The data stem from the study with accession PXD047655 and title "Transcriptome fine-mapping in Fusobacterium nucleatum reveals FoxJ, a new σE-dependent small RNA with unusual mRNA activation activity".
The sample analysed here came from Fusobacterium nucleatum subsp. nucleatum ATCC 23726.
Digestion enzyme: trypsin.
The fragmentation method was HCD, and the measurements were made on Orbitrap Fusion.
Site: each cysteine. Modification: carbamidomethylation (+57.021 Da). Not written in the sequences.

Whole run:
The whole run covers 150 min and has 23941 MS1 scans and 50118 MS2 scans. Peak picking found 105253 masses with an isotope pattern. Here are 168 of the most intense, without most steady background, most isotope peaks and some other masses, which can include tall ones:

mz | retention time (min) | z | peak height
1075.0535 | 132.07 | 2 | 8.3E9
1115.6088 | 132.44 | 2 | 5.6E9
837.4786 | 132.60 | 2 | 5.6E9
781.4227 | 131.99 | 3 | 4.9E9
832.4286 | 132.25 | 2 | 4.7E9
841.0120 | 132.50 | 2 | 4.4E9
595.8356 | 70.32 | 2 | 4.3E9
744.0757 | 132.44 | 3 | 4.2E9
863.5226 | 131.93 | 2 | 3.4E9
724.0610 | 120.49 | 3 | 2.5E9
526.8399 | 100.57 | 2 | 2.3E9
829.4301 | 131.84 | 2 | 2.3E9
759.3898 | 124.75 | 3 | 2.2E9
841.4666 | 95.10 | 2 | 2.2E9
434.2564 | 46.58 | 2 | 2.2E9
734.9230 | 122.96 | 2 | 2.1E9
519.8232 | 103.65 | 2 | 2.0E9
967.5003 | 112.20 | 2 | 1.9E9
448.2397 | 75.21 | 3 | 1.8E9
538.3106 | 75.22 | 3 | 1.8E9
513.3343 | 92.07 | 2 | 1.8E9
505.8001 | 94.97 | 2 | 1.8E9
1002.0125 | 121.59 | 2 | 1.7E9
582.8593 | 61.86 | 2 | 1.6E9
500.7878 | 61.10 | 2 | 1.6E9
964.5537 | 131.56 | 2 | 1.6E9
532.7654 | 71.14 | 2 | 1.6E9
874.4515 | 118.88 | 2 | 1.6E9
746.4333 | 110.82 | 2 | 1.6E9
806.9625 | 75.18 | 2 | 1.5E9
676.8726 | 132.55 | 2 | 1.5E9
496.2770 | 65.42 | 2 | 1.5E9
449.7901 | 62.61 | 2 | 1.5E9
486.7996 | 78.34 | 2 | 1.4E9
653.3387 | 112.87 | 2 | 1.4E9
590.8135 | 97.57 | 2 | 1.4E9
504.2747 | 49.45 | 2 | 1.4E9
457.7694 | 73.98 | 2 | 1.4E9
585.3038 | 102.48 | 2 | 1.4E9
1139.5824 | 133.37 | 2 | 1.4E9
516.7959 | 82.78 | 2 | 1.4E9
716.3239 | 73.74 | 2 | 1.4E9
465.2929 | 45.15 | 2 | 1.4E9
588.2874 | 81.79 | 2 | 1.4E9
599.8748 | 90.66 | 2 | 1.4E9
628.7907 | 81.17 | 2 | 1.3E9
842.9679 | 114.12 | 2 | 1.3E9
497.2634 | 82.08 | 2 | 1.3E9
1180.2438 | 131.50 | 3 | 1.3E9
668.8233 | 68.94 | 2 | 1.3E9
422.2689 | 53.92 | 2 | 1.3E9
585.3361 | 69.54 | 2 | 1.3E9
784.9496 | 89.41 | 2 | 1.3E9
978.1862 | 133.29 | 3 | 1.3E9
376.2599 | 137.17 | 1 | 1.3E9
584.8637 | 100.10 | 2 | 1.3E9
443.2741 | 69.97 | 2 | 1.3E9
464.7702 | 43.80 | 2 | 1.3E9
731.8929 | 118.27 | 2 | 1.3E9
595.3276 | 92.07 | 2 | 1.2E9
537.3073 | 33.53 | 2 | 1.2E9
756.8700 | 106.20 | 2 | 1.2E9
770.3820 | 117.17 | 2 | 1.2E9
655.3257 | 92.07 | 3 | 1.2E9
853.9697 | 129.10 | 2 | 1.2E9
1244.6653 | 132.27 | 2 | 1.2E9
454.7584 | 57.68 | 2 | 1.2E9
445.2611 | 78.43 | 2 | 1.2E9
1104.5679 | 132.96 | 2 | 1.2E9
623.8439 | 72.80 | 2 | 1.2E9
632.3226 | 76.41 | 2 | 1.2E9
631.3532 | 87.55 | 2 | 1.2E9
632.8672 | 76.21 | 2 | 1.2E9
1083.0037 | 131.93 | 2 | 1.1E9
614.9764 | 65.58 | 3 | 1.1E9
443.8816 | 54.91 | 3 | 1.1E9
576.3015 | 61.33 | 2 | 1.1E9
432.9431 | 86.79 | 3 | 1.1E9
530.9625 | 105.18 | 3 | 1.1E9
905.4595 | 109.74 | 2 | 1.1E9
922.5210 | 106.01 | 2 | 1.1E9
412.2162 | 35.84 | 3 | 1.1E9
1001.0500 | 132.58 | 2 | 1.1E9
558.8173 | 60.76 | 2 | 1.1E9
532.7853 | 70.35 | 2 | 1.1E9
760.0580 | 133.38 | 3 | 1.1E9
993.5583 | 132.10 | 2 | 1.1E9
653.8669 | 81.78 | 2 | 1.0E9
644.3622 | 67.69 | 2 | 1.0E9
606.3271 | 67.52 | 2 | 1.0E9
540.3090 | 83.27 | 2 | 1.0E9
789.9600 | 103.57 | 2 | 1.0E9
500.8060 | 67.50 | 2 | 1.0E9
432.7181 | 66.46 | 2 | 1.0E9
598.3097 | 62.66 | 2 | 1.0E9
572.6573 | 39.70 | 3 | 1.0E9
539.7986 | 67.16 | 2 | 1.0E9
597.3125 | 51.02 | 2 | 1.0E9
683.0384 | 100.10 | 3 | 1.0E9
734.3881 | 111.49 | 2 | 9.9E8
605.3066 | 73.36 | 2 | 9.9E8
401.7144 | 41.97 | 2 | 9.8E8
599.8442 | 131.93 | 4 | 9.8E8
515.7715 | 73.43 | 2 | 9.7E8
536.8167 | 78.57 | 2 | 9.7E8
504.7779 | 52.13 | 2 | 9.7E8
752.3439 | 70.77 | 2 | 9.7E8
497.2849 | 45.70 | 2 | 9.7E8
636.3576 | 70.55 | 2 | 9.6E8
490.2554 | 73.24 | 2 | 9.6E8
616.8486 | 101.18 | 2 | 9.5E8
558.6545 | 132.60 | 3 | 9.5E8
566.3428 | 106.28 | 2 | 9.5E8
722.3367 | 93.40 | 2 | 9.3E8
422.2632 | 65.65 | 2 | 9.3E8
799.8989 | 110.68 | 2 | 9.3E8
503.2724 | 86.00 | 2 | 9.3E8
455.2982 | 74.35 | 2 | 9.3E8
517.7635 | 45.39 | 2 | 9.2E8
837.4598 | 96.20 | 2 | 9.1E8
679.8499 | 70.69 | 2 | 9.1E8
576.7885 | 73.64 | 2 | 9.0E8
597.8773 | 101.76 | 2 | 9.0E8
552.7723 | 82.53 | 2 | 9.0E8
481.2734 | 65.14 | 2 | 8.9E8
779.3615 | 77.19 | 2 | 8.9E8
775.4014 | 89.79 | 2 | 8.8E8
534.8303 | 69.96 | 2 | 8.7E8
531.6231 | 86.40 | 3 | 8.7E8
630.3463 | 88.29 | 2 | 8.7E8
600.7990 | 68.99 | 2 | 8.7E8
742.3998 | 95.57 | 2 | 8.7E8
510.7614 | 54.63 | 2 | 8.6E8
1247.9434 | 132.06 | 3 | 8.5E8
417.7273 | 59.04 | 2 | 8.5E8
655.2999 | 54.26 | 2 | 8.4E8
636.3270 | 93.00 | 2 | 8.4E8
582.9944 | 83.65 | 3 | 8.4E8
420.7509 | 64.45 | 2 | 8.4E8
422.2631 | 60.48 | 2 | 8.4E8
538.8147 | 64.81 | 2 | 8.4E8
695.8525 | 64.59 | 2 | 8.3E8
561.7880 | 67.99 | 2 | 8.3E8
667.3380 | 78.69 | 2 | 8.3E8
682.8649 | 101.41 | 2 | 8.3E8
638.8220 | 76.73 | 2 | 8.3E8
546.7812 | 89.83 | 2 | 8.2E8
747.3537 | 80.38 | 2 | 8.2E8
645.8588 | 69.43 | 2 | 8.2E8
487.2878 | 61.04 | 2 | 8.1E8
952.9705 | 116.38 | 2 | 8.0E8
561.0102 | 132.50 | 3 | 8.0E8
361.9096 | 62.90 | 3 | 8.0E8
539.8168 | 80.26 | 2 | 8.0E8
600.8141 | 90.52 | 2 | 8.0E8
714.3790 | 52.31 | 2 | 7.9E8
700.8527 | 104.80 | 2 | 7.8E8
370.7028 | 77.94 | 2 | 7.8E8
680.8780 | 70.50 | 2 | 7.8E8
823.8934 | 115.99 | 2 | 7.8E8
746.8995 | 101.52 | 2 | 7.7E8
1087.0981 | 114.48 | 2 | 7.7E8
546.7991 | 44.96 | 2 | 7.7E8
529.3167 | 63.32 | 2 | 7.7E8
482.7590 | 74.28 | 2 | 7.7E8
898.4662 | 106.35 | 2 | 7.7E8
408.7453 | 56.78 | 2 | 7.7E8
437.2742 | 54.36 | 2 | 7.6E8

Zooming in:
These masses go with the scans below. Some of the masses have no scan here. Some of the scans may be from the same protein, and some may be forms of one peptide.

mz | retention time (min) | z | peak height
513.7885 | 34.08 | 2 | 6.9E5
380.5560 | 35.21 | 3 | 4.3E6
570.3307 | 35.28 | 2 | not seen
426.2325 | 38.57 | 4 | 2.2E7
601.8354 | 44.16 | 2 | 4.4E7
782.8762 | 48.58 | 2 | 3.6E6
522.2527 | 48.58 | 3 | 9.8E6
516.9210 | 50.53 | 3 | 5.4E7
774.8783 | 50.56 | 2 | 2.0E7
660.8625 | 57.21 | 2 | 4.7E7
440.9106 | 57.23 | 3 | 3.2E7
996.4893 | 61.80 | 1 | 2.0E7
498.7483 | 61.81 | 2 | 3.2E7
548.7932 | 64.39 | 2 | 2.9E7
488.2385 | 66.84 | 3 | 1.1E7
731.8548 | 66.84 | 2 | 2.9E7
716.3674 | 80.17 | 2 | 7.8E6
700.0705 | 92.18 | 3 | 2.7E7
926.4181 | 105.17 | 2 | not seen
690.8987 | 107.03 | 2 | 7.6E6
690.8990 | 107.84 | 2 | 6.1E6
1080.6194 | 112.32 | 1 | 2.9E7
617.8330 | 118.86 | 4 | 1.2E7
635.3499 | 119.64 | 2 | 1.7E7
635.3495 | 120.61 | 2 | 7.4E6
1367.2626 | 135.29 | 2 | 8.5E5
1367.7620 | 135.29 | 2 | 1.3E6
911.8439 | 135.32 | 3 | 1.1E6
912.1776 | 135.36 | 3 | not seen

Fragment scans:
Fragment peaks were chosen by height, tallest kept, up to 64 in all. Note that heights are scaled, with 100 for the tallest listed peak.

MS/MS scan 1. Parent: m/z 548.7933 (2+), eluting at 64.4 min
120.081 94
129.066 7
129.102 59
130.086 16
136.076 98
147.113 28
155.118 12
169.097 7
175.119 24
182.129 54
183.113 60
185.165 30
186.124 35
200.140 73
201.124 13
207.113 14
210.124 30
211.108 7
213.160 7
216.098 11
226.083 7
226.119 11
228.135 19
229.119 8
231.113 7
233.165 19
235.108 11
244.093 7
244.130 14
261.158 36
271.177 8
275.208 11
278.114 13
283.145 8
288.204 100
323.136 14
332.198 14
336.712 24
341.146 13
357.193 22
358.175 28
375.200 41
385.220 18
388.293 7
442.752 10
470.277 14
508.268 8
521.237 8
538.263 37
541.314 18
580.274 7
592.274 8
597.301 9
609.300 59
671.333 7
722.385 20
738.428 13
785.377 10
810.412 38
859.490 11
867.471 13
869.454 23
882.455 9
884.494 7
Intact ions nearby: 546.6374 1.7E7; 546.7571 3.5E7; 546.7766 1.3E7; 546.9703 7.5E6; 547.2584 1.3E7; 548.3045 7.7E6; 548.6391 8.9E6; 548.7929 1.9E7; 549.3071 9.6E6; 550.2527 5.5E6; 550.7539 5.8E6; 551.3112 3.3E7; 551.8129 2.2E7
Fragment matches:
* 147.113 = y1
* 261.158 = y2
* 538.263 = y4
* 609.300 = y5
* 869.454 = y7
* 228.135 = b2
* 375.200 = b3
* 722.385 = b6
* 129.102 = y1-H2O
* 130.086 = y1-NH3
* 244.130 = y2-NH3
* 521.237 = y4-NH3
* 592.274 = y5-NH3
* 210.124 = b2-H2O
* 211.108 = b2-NH3
* 357.193 = b3-H2O
* 358.175 = b3-NH3
* 470.277 = b4-H2O
* 541.314 = b5-H2O
* 200.140 = a2
* 207.113 = int AY-CO
* 235.108 = int AY
* 278.114 = int YN
* 332.198 = int FLA
* 120.081 = imm. F
* 136.076 = imm. Y
First choice: QVFLAYNNK (confidence 99%)

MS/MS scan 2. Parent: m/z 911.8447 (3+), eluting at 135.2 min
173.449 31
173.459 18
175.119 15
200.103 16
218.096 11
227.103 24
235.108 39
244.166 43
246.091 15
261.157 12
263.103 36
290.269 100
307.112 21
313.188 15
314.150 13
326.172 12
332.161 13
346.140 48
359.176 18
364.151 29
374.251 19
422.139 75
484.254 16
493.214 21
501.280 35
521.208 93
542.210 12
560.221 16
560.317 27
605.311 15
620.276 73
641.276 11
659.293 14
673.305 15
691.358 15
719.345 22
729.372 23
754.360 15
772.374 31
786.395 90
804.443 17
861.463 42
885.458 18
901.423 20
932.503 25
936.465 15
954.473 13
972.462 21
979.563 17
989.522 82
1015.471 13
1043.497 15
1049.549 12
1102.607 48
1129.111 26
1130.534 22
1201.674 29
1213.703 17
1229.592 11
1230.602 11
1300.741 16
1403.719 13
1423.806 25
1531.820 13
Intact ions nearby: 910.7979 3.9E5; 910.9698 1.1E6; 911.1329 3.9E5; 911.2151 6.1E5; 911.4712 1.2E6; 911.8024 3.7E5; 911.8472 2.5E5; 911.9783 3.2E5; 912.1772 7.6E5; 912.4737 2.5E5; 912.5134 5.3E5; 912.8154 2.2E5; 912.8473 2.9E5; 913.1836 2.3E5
Fragment matches:
* 244.166 = y2
* 979.563 = y9
* 1423.806 = y13
* 560.221 = b5
* 659.293 = b6
* 772.374 = b7
* 885.458 = b8
* 542.210 = b5-H2O
* 641.276 = b6-H2O
* 754.360 = b7-H2O
First choice: VSEEDVLIAQLIPSFLGGFFTIIPK (confidence 90%)

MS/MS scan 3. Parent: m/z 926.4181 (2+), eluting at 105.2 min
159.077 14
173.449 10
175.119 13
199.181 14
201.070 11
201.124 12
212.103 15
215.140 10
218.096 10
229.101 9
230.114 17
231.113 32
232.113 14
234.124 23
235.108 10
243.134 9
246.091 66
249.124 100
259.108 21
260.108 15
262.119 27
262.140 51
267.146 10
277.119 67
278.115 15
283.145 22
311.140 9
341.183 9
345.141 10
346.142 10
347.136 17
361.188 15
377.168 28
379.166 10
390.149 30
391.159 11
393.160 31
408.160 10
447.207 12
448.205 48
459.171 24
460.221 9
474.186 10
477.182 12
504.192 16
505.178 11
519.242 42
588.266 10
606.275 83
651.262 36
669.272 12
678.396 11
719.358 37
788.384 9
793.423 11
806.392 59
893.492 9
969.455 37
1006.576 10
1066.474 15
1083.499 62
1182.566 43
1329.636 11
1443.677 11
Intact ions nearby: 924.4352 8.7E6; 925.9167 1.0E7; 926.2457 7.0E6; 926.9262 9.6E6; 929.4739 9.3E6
Fragment matches: nothing assigned
First choice: none found
Part of the spectrum fits: EFMNFVNYSLSAADDK [z=2] - y2 262.140, b2 277.119, y3 377.168, b3 408.160, y4 448.205, y5 519.242, y6 606.275, b5 669.272, y7 719.358, y8 806.392, y9 969.455, y10 1083.499, y11 1182.566, y12 1329.636, y13 1443.677

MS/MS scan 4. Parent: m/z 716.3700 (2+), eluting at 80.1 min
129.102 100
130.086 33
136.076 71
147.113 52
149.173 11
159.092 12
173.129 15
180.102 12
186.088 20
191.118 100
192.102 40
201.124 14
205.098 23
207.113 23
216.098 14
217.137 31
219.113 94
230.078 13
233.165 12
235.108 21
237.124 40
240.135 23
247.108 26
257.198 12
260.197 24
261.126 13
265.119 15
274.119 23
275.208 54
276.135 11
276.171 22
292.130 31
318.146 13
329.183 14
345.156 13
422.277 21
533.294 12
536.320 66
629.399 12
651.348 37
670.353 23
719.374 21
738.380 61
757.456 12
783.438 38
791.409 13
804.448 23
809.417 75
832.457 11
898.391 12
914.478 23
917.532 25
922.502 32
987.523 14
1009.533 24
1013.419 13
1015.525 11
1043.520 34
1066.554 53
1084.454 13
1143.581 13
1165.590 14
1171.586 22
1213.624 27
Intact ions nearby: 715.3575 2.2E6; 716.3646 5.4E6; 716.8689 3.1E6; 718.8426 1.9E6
Fragment matches:
* 147.113 = y1
* 275.208 = y2
* 422.277 = y3
* 536.320 = y4
* 651.348 = y5
* 738.380 = y6
* 809.417 = y7
* 922.502 = y8
* 1009.533 = y9
* 1066.554 = y10
* 1213.624 = y11
* 219.113 = b2
* 129.102 = y1-H2O
* 130.086 = y1-NH3
* 257.198 = y2-H2O
* 791.409 = y7-H2O
* 191.118 = a2
* 173.129 = int SL-CO
* 201.124 = int SL
* 205.098 = int FG
* 230.078 = int N(deam)N
* 274.119 = int FGS-H2O
* 276.135 = int AFG
* 276.171 = int FK
* 292.130 = int FGS
* 329.183 = int GSLA
First choice: FAFGSLASN(deam)NFKK (confidence 95%)

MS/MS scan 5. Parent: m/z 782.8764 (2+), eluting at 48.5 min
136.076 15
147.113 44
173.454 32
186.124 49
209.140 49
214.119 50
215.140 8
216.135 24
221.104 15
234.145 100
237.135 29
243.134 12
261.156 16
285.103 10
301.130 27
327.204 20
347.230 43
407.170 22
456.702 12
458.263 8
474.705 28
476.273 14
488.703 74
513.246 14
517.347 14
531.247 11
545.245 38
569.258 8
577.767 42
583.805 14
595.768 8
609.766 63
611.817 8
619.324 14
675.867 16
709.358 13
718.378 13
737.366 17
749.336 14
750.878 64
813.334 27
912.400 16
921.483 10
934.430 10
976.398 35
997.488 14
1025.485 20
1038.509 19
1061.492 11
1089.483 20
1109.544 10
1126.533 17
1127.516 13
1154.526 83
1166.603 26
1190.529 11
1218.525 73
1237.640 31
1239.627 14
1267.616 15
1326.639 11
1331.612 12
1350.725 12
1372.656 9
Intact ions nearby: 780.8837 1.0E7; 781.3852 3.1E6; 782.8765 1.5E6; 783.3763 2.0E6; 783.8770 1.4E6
Fragment matches:
* 147.113 = y1
* 234.145 = y2
* 347.230 = y3
* 476.273 = y4
* 709.358 = y11^2+
* 285.103 = b2
* 569.258 = b4
* 813.334 = b6
* 407.170 = b6^2+
* 976.398 = b7
* 488.703 = b7^2+
* 1089.483 = b8
* 545.245 = b8^2+
* 1218.525 = b9
* 609.766 = b9^2+
* 1331.612 = b10
* 216.135 = y2-H2O
* 458.263 = y4-H2O
* 221.104 = b2-CH4SO
* 749.336 = b6-CH4SO
* 912.400 = b7-CH4SO
* 1025.485 = b8-CH4SO
* 1154.526 = b9-CH4SO
* 1267.616 = b10-CH4SO
* 1061.492 = a8
* 1190.529 = a9
* 750.878 = prec-CH4SO^2+
* 215.140 = int LE-CO
* 243.134 = int LE
* 136.076 = imm. Y
First choice: M(ox)HQRDEYLEISK (confidence 99%)

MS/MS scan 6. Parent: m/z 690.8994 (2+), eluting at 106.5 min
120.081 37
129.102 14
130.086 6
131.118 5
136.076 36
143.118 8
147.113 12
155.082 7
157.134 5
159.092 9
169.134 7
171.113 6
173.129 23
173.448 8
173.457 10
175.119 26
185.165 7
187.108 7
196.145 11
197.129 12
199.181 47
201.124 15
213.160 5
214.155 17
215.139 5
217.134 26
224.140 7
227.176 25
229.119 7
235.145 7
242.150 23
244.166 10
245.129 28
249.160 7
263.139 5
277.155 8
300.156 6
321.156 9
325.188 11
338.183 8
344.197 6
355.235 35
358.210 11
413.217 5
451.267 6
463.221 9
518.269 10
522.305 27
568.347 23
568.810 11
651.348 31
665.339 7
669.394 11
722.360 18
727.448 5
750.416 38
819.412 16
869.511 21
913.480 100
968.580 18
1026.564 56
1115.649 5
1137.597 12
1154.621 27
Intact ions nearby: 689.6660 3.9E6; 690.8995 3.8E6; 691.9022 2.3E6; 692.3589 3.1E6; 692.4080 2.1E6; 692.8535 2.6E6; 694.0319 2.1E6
Fragment matches:
* 175.119 = y1
* 338.183 = y2
* 451.267 = y3
* 522.305 = y4
* 651.348 = y5
* 750.416 = y6
* 913.480 = y7
* 1026.564 = y8
* 1154.621 = y9
* 227.176 = b2
* 355.235 = b3
* 321.156 = y2-NH3
* 1137.597 = y9-NH3
* 568.810 = y9-H2O^2+
* 199.181 = a2
* 201.124 = int VE-CO
* 214.155 = int LQ-CO
* 229.119 = int VE
* 235.145 = int YV-CO
* 242.150 = int LQ
* 249.160 = int IY-CO
* 263.139 = int YV
* 277.155 = int IY
* 300.156 = int VEA
* 463.221 = int YVEA
* 136.076 = imm. Y
First choice: LLQIYVEAIYR (confidence 99%)

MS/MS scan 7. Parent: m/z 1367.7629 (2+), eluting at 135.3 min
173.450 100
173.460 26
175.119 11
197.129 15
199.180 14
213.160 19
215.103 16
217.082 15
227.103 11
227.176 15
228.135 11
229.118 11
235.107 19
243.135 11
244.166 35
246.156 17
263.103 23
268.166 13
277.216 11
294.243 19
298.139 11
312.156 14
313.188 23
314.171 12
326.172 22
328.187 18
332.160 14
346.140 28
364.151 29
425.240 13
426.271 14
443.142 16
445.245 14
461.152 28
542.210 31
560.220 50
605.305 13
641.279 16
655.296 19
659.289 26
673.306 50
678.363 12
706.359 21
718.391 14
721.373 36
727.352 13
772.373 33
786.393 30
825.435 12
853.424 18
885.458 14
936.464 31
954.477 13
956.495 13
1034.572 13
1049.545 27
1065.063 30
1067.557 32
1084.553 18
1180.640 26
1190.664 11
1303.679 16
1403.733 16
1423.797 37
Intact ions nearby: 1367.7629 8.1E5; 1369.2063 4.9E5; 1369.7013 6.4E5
Fragment matches:
* 244.166 = y2
* 1423.797 = y13
* 560.220 = b5
* 659.289 = b6
* 772.373 = b7
* 885.458 = b8
* 956.495 = b9
* 1084.553 = b10
* 298.139 = b3-H2O
* 542.210 = b5-H2O
* 641.279 = b6-H2O
* 228.135 = int LGG
* 313.188 = int IAQ
* 328.187 = int DVL
* 332.160 = int PSF
* 426.271 = int LIAQ
* 445.245 = int IPSF
* 461.152 = int SEED
First choice: VSEEDVLIAQLIPSFLGGFFTIIPK as its M+1 isotope (confidence 90%)

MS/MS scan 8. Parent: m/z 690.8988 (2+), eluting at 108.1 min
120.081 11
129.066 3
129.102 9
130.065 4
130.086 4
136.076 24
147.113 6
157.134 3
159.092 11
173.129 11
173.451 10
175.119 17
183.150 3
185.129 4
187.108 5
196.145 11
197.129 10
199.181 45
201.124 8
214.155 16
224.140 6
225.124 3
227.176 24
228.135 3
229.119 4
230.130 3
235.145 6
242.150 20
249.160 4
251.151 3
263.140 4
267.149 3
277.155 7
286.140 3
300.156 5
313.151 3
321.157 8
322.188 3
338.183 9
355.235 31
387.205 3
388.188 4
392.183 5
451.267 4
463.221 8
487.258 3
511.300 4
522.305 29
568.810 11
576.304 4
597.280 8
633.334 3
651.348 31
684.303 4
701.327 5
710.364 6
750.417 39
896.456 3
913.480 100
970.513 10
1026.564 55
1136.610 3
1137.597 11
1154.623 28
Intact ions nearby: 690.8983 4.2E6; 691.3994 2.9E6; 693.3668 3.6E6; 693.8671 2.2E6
The same precursor as scan 6, but 2 min later. The peaks in common include that scan's y2, y3, y4, y5, y6, y7, y8 and y9.
Fragment matches:
* 175.119 = y1
* 338.183 = y2
* 451.267 = y3
* 522.305 = y4
* 651.348 = y5
* 750.417 = y6
* 913.480 = y7
* 1026.564 = y8
* 1154.623 = y9
* 227.176 = b2
* 355.235 = b3
* 321.157 = y2-NH3
* 633.334 = y5-H2O
* 896.456 = y7-NH3
* 1136.610 = y9-H2O
* 1137.597 = y9-NH3
* 568.810 = y9-H2O^2+
* 199.181 = a2
* 157.134 = int AI-CO
* 185.129 = int AI
* 201.124 = int VE-CO
* 214.155 = int LQ-CO
* 229.119 = int VE
* 235.145 = int YV-CO
* 242.150 = int LQ
* 249.160 = int IY-CO
* 263.140 = int YV
* 277.155 = int IY
* 300.156 = int VEA
* 392.183 = int YVE
* 463.221 = int YVEA
* 136.076 = imm. Y
First choice: LLQIYVEAIYR (confidence 99%)

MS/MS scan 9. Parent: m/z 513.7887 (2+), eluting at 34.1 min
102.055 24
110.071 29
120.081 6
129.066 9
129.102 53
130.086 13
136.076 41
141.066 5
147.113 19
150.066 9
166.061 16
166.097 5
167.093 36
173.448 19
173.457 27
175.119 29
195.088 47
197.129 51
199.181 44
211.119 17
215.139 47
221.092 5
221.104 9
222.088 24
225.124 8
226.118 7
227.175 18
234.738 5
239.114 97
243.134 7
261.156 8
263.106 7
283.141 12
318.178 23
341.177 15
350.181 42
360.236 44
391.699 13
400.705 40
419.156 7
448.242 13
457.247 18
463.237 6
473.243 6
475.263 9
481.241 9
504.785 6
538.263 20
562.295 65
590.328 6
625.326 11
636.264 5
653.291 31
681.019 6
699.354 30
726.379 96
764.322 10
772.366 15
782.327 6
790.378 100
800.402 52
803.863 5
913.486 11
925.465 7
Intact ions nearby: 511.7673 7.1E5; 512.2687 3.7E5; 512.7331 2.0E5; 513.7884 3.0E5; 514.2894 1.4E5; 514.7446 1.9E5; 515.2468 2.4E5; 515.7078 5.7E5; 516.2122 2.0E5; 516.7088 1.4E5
Fragment matches:
* 175.119 = y1
* 360.236 = y3
* 475.263 = y4
* 562.295 = y5
* 699.354 = y6
* 350.181 = y6^2+
* 800.402 = y7
* 400.705 = y7^2+
* 913.486 = y8
* 457.247 = y8^2+
* 227.175 = b2
* 341.177 = y6-H2O^2+
* 391.699 = y7-H2O^2+
* 448.242 = y8-H2O^2+
* 199.181 = a2
* 504.785 = prec-H2O^2+
* 110.071 = imm. H
First choice: ILTHSDGKR (confidence 99%)

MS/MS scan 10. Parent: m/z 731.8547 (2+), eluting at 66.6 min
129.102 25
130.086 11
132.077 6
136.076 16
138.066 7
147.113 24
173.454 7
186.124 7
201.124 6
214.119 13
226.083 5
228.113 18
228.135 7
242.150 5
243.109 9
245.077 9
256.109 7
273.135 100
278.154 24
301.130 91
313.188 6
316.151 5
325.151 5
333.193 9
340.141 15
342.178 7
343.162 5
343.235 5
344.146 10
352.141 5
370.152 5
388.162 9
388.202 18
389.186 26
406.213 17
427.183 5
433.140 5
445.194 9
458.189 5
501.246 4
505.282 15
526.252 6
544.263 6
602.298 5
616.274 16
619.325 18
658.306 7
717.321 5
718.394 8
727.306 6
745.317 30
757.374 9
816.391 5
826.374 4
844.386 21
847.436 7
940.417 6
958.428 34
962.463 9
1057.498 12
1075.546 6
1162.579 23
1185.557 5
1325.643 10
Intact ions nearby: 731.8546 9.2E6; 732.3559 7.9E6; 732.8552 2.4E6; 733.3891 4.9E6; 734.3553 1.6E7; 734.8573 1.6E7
Fragment matches:
* 147.113 = y1
* 278.154 = y2
* 406.213 = y3
* 505.282 = y4
* 619.325 = y5
* 718.394 = y6
* 847.436 = y7
* 962.463 = y8
* 1075.546 = y9
* 1162.579 = y10
* 1325.643 = y11
* 301.130 = b2
* 388.162 = b3
* 501.246 = b4
* 616.274 = b5
* 745.317 = b6
* 844.386 = b7
* 958.428 = b8
* 1057.498 = b9
* 1185.557 = b10
* 129.102 = y1-H2O
* 130.086 = y1-NH3
* 388.202 = y3-H2O
* 389.186 = y3-NH3
* 602.298 = y5-NH3
* 370.152 = b3-H2O
* 727.306 = b6-H2O
* 826.374 = b7-H2O
* 940.417 = b8-H2O
* 273.135 = a2
* 717.321 = a6
* 816.391 = a7
* 186.124 = int VN-CO
* 201.124 = int SL
* 214.119 = int VN
* 228.135 = int VQ
* 245.077 = int DE
* 313.188 = int VNV
* 316.151 = int SLD
* 325.151 = int EVN-H2O
* 342.178 = int NVQ
* 343.162 = int EVN
* 344.146 = int DEV
* 445.194 = int SLDE
* 458.189 = int DEVN
* 136.076 = imm. Y
First choice: HYSLDEVNVQMK (confidence 99%)

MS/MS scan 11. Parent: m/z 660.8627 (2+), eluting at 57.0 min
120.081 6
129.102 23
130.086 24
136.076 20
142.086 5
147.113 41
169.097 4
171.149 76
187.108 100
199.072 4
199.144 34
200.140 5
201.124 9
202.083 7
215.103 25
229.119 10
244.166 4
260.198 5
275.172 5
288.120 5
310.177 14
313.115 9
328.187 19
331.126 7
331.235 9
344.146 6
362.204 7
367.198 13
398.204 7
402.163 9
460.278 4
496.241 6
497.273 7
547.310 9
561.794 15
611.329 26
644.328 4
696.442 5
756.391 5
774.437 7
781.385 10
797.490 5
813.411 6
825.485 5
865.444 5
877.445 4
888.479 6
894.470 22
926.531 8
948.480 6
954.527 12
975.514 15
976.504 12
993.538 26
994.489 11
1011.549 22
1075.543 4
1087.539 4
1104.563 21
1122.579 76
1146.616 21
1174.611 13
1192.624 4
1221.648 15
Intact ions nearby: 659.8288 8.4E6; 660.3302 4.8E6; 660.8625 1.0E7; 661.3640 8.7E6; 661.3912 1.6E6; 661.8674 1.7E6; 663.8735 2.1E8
Fragment matches:
* 147.113 = y1
* 310.177 = y2
* 367.198 = y3
* 496.241 = y4
* 781.385 = y6
* 894.470 = y7
* 993.538 = y8
* 497.273 = y8^2+
* 1122.579 = y9
* 561.794 = y9^2+
* 1221.648 = y10
* 611.329 = y10^2+
* 199.144 = b2
* 328.187 = b3
* 696.442 = b6
* 825.485 = b7
* 954.527 = b8
* 1011.549 = b9
* 1174.611 = b10
* 129.102 = y1-H2O
* 130.086 = y1-NH3
* 877.445 = y7-NH3
* 976.504 = y8-NH3
* 1104.563 = y9-H2O
* 171.149 = a2
* 797.490 = a7
* 926.531 = a8
* 1146.616 = a10
* 201.124 = int VE-CO
* 229.119 = int VE
* 136.076 = imm. Y
First choice: VVEVLREEGYK (confidence 99%)
Looks chimeric with: DVESNINSEAIK [z=2] - b2 215.103, y2 260.198, y3 331.235, b3 344.146, y4 460.278, y5 547.310, y7 774.437, y8 888.479, y9 975.514

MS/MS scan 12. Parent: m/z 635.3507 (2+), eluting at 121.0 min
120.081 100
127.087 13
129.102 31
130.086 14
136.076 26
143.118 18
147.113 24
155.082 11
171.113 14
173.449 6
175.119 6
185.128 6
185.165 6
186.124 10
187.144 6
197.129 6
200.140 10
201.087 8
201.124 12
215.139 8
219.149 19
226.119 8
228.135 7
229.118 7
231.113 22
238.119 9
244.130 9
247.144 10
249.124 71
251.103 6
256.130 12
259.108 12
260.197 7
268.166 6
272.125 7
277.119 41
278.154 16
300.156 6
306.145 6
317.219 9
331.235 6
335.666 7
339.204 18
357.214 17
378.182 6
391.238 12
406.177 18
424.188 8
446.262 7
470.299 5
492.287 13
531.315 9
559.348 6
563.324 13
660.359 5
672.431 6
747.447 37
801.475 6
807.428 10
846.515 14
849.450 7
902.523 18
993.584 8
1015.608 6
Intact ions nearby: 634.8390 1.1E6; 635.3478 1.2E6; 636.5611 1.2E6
Fragment matches:
* 147.113 = y1
* 278.154 = y2
* 391.238 = y3
* 492.287 = y4
* 563.324 = y5
* 747.447 = y7
* 846.515 = y8
* 993.584 = y9
* 277.119 = b2
* 424.188 = b3
* 129.102 = y1-H2O
* 130.086 = y1-NH3
* 259.108 = b2-H2O
* 406.177 = b3-H2O
* 249.124 = a2
* 185.128 = int IA
* 187.144 = int TL-CO
* 197.129 = int TL-H2O
* 215.139 = int TL
* 219.149 = int FV-CO
* 226.119 = int AAT-H2O
* 244.130 = int AAT
* 247.144 = int FV
* 357.214 = int IAAT
* 120.081 = imm. F
First choice: EFFVIAATLMK (confidence 99%)

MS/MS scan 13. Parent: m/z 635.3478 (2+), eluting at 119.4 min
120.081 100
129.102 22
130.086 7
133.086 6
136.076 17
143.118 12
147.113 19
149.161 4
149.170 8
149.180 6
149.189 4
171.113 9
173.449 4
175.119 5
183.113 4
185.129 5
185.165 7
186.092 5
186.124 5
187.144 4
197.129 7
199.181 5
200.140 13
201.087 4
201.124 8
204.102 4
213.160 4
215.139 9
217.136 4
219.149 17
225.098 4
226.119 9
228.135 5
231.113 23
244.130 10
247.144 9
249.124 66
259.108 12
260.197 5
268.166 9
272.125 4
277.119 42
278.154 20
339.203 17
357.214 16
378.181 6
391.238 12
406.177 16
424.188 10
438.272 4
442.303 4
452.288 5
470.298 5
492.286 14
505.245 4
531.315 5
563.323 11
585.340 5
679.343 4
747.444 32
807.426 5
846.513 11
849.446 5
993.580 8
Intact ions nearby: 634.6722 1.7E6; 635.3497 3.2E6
Same precursor as scan 12, but 2 min earlier. The peaks in common include scan 12's y1, y2, y3, y4, y5, y7, y8 and y9.
Fragment matches:
* 147.113 = y1
* 278.154 = y2
* 391.238 = y3
* 492.286 = y4
* 563.323 = y5
* 747.444 = y7
* 846.513 = y8
* 993.580 = y9
* 277.119 = b2
* 424.188 = b3
* 129.102 = y1-H2O
* 130.086 = y1-NH3
* 259.108 = b2-H2O
* 406.177 = b3-H2O
* 505.245 = b4-H2O
* 249.124 = a2
* 185.129 = int IA
* 185.165 = int VI-CO
* 187.144 = int TL-CO
* 197.129 = int TL-H2O
* 213.160 = int VI
* 215.139 = int TL
* 219.149 = int FV-CO
* 226.119 = int AAT-H2O
* 244.130 = int AAT
* 247.144 = int FV
* 357.214 = int IAAT
* 120.081 = imm. F
First choice: EFFVIAATLMK (confidence 99%)

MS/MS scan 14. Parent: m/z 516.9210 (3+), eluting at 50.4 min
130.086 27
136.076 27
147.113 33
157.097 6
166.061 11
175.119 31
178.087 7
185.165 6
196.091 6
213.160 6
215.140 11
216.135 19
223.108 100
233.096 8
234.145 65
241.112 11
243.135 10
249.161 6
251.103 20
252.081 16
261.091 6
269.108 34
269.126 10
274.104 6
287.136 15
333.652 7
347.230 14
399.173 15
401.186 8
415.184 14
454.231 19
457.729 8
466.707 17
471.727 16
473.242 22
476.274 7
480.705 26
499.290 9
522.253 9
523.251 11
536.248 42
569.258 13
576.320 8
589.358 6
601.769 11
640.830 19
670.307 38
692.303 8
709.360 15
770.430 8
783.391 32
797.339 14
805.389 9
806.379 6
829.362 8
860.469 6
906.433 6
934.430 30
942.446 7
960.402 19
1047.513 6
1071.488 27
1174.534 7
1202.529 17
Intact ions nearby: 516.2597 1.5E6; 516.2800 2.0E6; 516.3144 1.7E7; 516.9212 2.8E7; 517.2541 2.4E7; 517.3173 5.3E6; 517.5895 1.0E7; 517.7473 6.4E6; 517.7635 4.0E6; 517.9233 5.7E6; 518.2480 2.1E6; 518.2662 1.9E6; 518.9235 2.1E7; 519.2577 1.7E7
Compared with scan 5, this peptide measures about 16.00 Da lighter. Shared peaks include that scan's y1, y2, y3, y4 and y11^2+. Shifted by that mass, divided by the ion's charge: scan 5's b2 to 269.108, b6 to 797.339, b6^2+ to 399.173, b7 to 960.402, b7^2+ to 480.705.
Fragment matches:
* 147.113 = y1
* 234.145 = y2
* 347.230 = y3
* 476.274 = y4
* 589.358 = y5
* 640.830 = y10^2+
* 709.360 = y11^2+
* 473.242 = y11^3+
* 269.108 = b2
* 797.339 = b6
* 399.173 = b6^2+
* 960.402 = b7
* 480.705 = b7^2+
* 1202.529 = b9
* 601.769 = b9^2+
* 130.086 = y1-NH3
* 216.135 = y2-H2O
* 241.112 = a2
* 1174.534 = a9
* 136.076 = imm. Y
First choice: MHQRDEYLEISK (confidence 99%)

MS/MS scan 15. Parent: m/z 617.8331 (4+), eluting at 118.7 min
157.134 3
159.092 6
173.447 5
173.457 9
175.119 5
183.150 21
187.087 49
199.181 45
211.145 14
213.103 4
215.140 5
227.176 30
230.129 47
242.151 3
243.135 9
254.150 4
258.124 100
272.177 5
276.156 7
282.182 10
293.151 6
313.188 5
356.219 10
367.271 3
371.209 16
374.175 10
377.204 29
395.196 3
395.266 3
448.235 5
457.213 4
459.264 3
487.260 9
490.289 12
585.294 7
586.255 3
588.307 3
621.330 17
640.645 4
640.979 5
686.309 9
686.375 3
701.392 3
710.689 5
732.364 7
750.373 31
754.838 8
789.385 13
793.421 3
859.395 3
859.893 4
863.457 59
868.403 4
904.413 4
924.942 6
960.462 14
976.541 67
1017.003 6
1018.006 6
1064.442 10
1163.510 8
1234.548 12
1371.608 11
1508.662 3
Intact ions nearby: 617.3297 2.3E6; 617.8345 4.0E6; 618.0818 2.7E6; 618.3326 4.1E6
Fragment matches: nothing assigned
First choice: no reliable match
Part of the spectrum fits: AWLLEMITEK [z=2] - b2 258.124, y2 276.156, b3 371.209, y3 377.204, y4 490.289, y5 621.330, y6 750.373, y7 863.457, y8 976.541

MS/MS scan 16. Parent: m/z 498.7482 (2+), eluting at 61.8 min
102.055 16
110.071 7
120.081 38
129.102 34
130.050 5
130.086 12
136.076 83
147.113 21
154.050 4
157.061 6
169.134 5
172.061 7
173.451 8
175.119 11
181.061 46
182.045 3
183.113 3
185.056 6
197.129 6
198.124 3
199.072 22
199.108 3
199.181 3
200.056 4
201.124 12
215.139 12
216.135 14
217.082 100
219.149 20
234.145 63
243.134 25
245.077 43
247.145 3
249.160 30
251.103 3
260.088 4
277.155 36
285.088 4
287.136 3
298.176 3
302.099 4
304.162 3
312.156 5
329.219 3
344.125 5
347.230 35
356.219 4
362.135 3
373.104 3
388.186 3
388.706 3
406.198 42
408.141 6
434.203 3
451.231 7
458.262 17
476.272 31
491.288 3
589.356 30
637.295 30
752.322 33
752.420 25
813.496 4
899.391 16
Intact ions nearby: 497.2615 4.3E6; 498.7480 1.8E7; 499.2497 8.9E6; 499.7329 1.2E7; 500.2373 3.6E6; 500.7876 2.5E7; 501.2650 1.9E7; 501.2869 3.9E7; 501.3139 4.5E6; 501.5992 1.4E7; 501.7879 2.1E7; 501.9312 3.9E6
Compared with scan 14, the neutral mass is about 552.26 Da lighter. Recurring here: scan 14's y1, y2, y3, y4 and y5. Moved by the same mass: that scan's b6 to 245.077 (b2 here), b7 to 408.141 (b3 here).
Fragment matches:
* 147.113 = y1
* 234.145 = y2
* 347.230 = y3
* 476.272 = y4
* 589.356 = y5
* 752.420 = y6
* 245.077 = b2
* 408.141 = b3
* 129.102 = y1-H2O
* 130.086 = y1-NH3
* 216.135 = y2-H2O
* 329.219 = y3-H2O
* 458.262 = y4-H2O
* 217.082 = a2
* 183.113 = int IS-H2O
* 201.124 = int IS
* 215.139 = int LE-CO
* 243.134 = int LE
* 249.160 = int YL-CO
* 277.155 = int YL
* 356.219 = int LEI
* 388.186 = int EYL-H2O
* 406.198 = int EYL
* 102.055 = imm. E
* 136.076 = imm. Y
First choice: DEYLEISK (confidence 99%)

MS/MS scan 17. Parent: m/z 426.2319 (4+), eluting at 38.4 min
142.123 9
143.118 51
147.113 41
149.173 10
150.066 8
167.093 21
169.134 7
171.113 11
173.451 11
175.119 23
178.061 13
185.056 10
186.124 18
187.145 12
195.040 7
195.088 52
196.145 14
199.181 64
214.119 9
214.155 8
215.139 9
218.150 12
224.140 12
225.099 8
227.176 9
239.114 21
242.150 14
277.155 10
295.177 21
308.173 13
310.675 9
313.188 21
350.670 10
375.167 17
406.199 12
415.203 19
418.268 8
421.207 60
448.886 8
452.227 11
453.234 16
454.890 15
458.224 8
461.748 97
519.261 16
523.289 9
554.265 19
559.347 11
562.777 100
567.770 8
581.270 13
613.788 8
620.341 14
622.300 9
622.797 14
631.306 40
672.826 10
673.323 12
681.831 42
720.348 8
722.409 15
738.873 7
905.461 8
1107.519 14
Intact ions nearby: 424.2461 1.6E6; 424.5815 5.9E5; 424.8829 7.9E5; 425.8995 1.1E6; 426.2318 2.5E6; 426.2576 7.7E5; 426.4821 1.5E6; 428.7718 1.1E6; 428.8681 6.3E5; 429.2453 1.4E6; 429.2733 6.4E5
Fragment matches:
* 175.119 = y1
* 452.227 = y3
* 581.270 = y4
* 461.748 = y7^2+
* 519.261 = y8^2+
* 562.777 = y9^2+
* 631.306 = y10^2+
* 421.207 = y10^3+
* 681.831 = y11^2+
* 454.890 = y11^3+
* 227.176 = b2
* 720.348 = y5-NH3
* 905.461 = y7-NH3
* 453.234 = y7-NH3^2+
* 1107.519 = y9-NH3
* 554.265 = y9-NH3^2+
* 622.300 = y10-H2O^2+
* 622.797 = y10-NH3^2+
* 672.826 = y11-H2O^2+
* 673.323 = y11-NH3^2+
* 199.181 = a2
* 186.124 = int GK
* 187.145 = int LT-CO
* 215.139 = int LT
* 225.099 = int HS
* 239.114 = int TH
First choice: LILTHSDGKRENYR (confidence 99%)

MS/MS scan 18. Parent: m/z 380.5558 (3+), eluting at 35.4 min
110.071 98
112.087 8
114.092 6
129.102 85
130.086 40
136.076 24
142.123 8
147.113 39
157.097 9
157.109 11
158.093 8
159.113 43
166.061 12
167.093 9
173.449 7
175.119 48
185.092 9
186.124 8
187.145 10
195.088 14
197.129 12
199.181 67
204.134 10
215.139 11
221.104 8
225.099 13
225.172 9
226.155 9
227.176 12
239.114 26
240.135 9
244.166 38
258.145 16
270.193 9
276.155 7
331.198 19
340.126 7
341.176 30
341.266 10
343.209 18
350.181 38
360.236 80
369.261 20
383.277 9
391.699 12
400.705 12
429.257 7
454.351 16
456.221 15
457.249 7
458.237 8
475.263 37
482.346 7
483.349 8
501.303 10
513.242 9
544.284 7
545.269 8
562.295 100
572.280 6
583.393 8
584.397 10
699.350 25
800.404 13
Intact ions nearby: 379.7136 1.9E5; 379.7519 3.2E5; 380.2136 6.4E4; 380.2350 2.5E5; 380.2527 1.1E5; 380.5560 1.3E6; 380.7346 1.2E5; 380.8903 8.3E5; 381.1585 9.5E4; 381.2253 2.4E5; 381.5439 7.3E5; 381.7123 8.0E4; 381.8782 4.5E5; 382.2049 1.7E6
Compared with scan 9, the neutral mass is about 113.08 Da heavier. Recurring here: that scan's y3, y4, y5, y6, y6^2+, y7, y7^2+ and y8^2+.
Fragment matches:
* 175.119 = y1
* 360.236 = y3
* 475.263 = y4
* 562.295 = y5
* 699.350 = y6
* 350.181 = y6^2+
* 800.404 = y7
* 400.705 = y7^2+
* 457.249 = y8^2+
* 227.176 = b2
* 157.109 = y1-H2O
* 158.093 = y1-NH3
* 343.209 = y3-NH3
* 458.237 = y4-NH3
* 544.284 = y5-H2O
* 545.269 = y5-NH3
* 341.176 = y6-H2O^2+
* 391.699 = y7-H2O^2+
* 199.181 = a2
* 186.124 = int GK
* 187.145 = int LT-CO
* 197.129 = int LT-H2O
* 215.139 = int LT
* 221.104 = int TH-H2O
* 225.099 = int HS
* 239.114 = int TH
* 340.126 = int HSD
* 110.071 = imm. H
* 112.087 = imm. R-NH3
First choice: LILTHSDGKR (confidence 99%)

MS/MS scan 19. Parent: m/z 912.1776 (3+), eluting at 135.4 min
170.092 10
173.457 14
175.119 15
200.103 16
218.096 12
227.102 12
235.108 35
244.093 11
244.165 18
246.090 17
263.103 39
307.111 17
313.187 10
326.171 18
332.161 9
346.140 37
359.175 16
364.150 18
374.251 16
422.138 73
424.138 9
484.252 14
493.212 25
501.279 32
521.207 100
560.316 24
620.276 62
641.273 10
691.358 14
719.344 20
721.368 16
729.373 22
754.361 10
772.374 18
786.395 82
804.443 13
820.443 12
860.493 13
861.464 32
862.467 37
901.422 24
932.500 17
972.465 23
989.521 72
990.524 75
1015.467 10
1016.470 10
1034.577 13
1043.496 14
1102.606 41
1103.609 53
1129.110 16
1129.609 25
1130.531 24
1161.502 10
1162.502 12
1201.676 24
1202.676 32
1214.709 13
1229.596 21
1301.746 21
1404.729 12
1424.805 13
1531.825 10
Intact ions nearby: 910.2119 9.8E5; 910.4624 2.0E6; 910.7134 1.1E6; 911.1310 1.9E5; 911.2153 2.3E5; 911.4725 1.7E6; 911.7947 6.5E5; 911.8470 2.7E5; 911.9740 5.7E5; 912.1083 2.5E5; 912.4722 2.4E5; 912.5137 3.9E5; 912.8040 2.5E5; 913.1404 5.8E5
Fragment matches:
* 175.119 = y1
* 820.443 = b15-H2O^2+
First choice: VWAVIEDVIADHPVLLNRAPTLHR (confidence 40%)

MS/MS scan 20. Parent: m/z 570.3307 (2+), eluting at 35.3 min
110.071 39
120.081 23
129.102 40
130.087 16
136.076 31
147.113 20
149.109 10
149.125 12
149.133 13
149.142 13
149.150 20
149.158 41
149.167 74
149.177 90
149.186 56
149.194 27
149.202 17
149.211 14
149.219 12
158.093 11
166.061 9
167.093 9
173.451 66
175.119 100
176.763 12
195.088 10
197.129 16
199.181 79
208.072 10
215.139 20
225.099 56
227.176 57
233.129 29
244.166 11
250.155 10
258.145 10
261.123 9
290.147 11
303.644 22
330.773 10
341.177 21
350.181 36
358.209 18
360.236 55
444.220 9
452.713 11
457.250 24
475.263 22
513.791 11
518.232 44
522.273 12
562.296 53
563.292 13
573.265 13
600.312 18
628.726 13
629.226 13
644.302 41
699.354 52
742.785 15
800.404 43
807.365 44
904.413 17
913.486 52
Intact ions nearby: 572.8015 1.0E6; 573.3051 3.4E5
Same neutral mass as scan 18, in a different charge state and at about the same time. Shared peaks include that scan's y1, y3, y4, y5, y6, y6^2+, y7 and y8^2+.
Fragment matches:
* 175.119 = y1
* 360.236 = y3
* 475.263 = y4
* 562.296 = y5
* 699.354 = y6
* 350.181 = y6^2+
* 800.404 = y7
* 913.486 = y8
* 457.250 = y8^2+
* 513.791 = y9^2+
* 227.176 = b2
* 158.093 = y1-NH3
* 341.177 = y6-H2O^2+
* 199.181 = a2
* 110.071 = imm. H
First choice: LILTHSDGKR (confidence 99%)

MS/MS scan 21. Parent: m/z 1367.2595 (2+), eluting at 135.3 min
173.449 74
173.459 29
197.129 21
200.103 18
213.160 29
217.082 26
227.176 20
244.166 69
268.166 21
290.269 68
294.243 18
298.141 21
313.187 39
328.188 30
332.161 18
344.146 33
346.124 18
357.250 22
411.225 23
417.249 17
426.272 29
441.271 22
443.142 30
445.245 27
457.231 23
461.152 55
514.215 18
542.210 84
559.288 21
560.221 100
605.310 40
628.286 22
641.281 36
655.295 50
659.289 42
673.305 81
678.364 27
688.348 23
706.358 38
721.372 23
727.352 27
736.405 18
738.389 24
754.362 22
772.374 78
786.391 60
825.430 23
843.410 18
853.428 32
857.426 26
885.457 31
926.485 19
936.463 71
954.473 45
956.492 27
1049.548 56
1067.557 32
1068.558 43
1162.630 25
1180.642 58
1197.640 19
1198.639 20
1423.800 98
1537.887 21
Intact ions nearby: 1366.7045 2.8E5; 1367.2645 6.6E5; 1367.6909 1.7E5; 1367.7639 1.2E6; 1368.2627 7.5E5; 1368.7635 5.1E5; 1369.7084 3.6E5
The same neutral mass as scan 2, in a different charge state and at about the same time. Recurring here: that scan's b5, b6, b7, b8, y2 and y13.
Fragment matches:
* 244.166 = y2
* 357.250 = y3
* 1423.800 = y13
* 560.221 = b5
* 659.289 = b6
* 772.374 = b7
* 885.457 = b8
* 956.492 = b9
* 1197.640 = b11
* 298.141 = b3-H2O
* 542.210 = b5-H2O
* 641.281 = b6-H2O
* 754.362 = b7-H2O
* 313.187 = int IAQ
* 328.188 = int DVL
* 332.161 = int PSF
* 344.146 = int EDV
* 346.124 = int SEE
* 426.272 = int LIAQ
* 441.271 = int DVLI
* 445.245 = int IPSF
* 457.231 = int EDVL
* 461.152 = int SEED
* 559.288 = int PSFLGG
* 1198.639 = b11 13C
First choice: VSEEDVLIAQLIPSFLGGFFTIIPK (confidence 90%)

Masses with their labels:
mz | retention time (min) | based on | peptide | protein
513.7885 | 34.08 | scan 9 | ILTHSDGKR | YokE-like PH domain-containing protein (D5RED7)
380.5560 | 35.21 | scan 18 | LILTHSDGKR | YokE-like PH domain-containing protein (D5RED7)
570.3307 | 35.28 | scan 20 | LILTHSDGKR | YokE-like PH domain-containing protein (D5RED7)
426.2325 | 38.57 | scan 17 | LILTHSDGKRENYR | YokE-like PH domain-containing protein (D5RED7)
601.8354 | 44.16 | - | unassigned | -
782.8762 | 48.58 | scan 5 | M(ox)HQRDEYLEISK | pepD2
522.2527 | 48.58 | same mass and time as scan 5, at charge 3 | M(ox)HQRDEYLEISK | pepD2
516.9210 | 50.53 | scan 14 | MHQRDEYLEISK | pepD2
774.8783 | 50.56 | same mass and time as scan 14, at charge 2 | MHQRDEYLEISK | pepD2
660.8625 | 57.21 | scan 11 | VVEVLREEGYK | YokE-like PH domain-containing protein (D5RED7)
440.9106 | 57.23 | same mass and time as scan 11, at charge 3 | VVEVLREEGYK | YokE-like PH domain-containing protein (D5RED7)
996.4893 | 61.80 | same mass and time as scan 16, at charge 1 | DEYLEISK | pepD2
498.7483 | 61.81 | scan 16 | DEYLEISK | pepD2
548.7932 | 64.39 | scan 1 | QVFLAYNNK | YokE-like PH domain-containing protein (D5RED7)
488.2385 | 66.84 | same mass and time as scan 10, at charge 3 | HYSLDEVNVQMK | YokE-like PH domain-containing protein (D5RED7)
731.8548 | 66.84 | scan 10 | HYSLDEVNVQMK | YokE-like PH domain-containing protein (D5RED7)
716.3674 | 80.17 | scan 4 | FAFGSLASN(deam)NFKK | YokE-like PH domain-containing protein (D5RED7)
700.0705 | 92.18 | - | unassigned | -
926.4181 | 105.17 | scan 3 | unassigned | -
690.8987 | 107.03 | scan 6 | LLQIYVEAIYR | pepD2
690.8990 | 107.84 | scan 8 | LLQIYVEAIYR | pepD2
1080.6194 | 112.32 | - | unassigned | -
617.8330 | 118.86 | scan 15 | unassigned | -
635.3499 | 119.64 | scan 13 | EFFVIAATLMK | YokE-like PH domain-containing protein (D5RED7)
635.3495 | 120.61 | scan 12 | EFFVIAATLMK | YokE-like PH domain-containing protein (D5RED7)
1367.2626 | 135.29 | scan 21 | VSEEDVLIAQLIPSFLGGFFTIIPK | YokE-like PH domain-containing protein (D5RED7)
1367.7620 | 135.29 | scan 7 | VSEEDVLIAQLIPSFLGGFFTIIPK as its M+1 isotope | YokE-like PH domain-containing protein (D5RED7)
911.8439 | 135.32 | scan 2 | VSEEDVLIAQLIPSFLGGFFTIIPK | YokE-like PH domain-containing protein (D5RED7)
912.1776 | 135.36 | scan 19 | VWAVIEDVIADHPVLLNRAPTLHR (only a guess) | -

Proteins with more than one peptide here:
- Scans 1, 2, 4, 7, 9, 10, 11, 12, 13, 17, 18, 20 and 21: 9 peptides of YokE-like PH domain-containing protein (HMPREF0397_1572, D5RED7). These scans cover residues 7-62, 72-83, 92-105 and 109-121 of its 127 residues.
- Scans 5, 6, 8, 14 and 16: 3 peptides of Putative dipeptidase (pepD2, D5RFX7). These scans cover residues 424-435 and 439-449 of its 452 residues.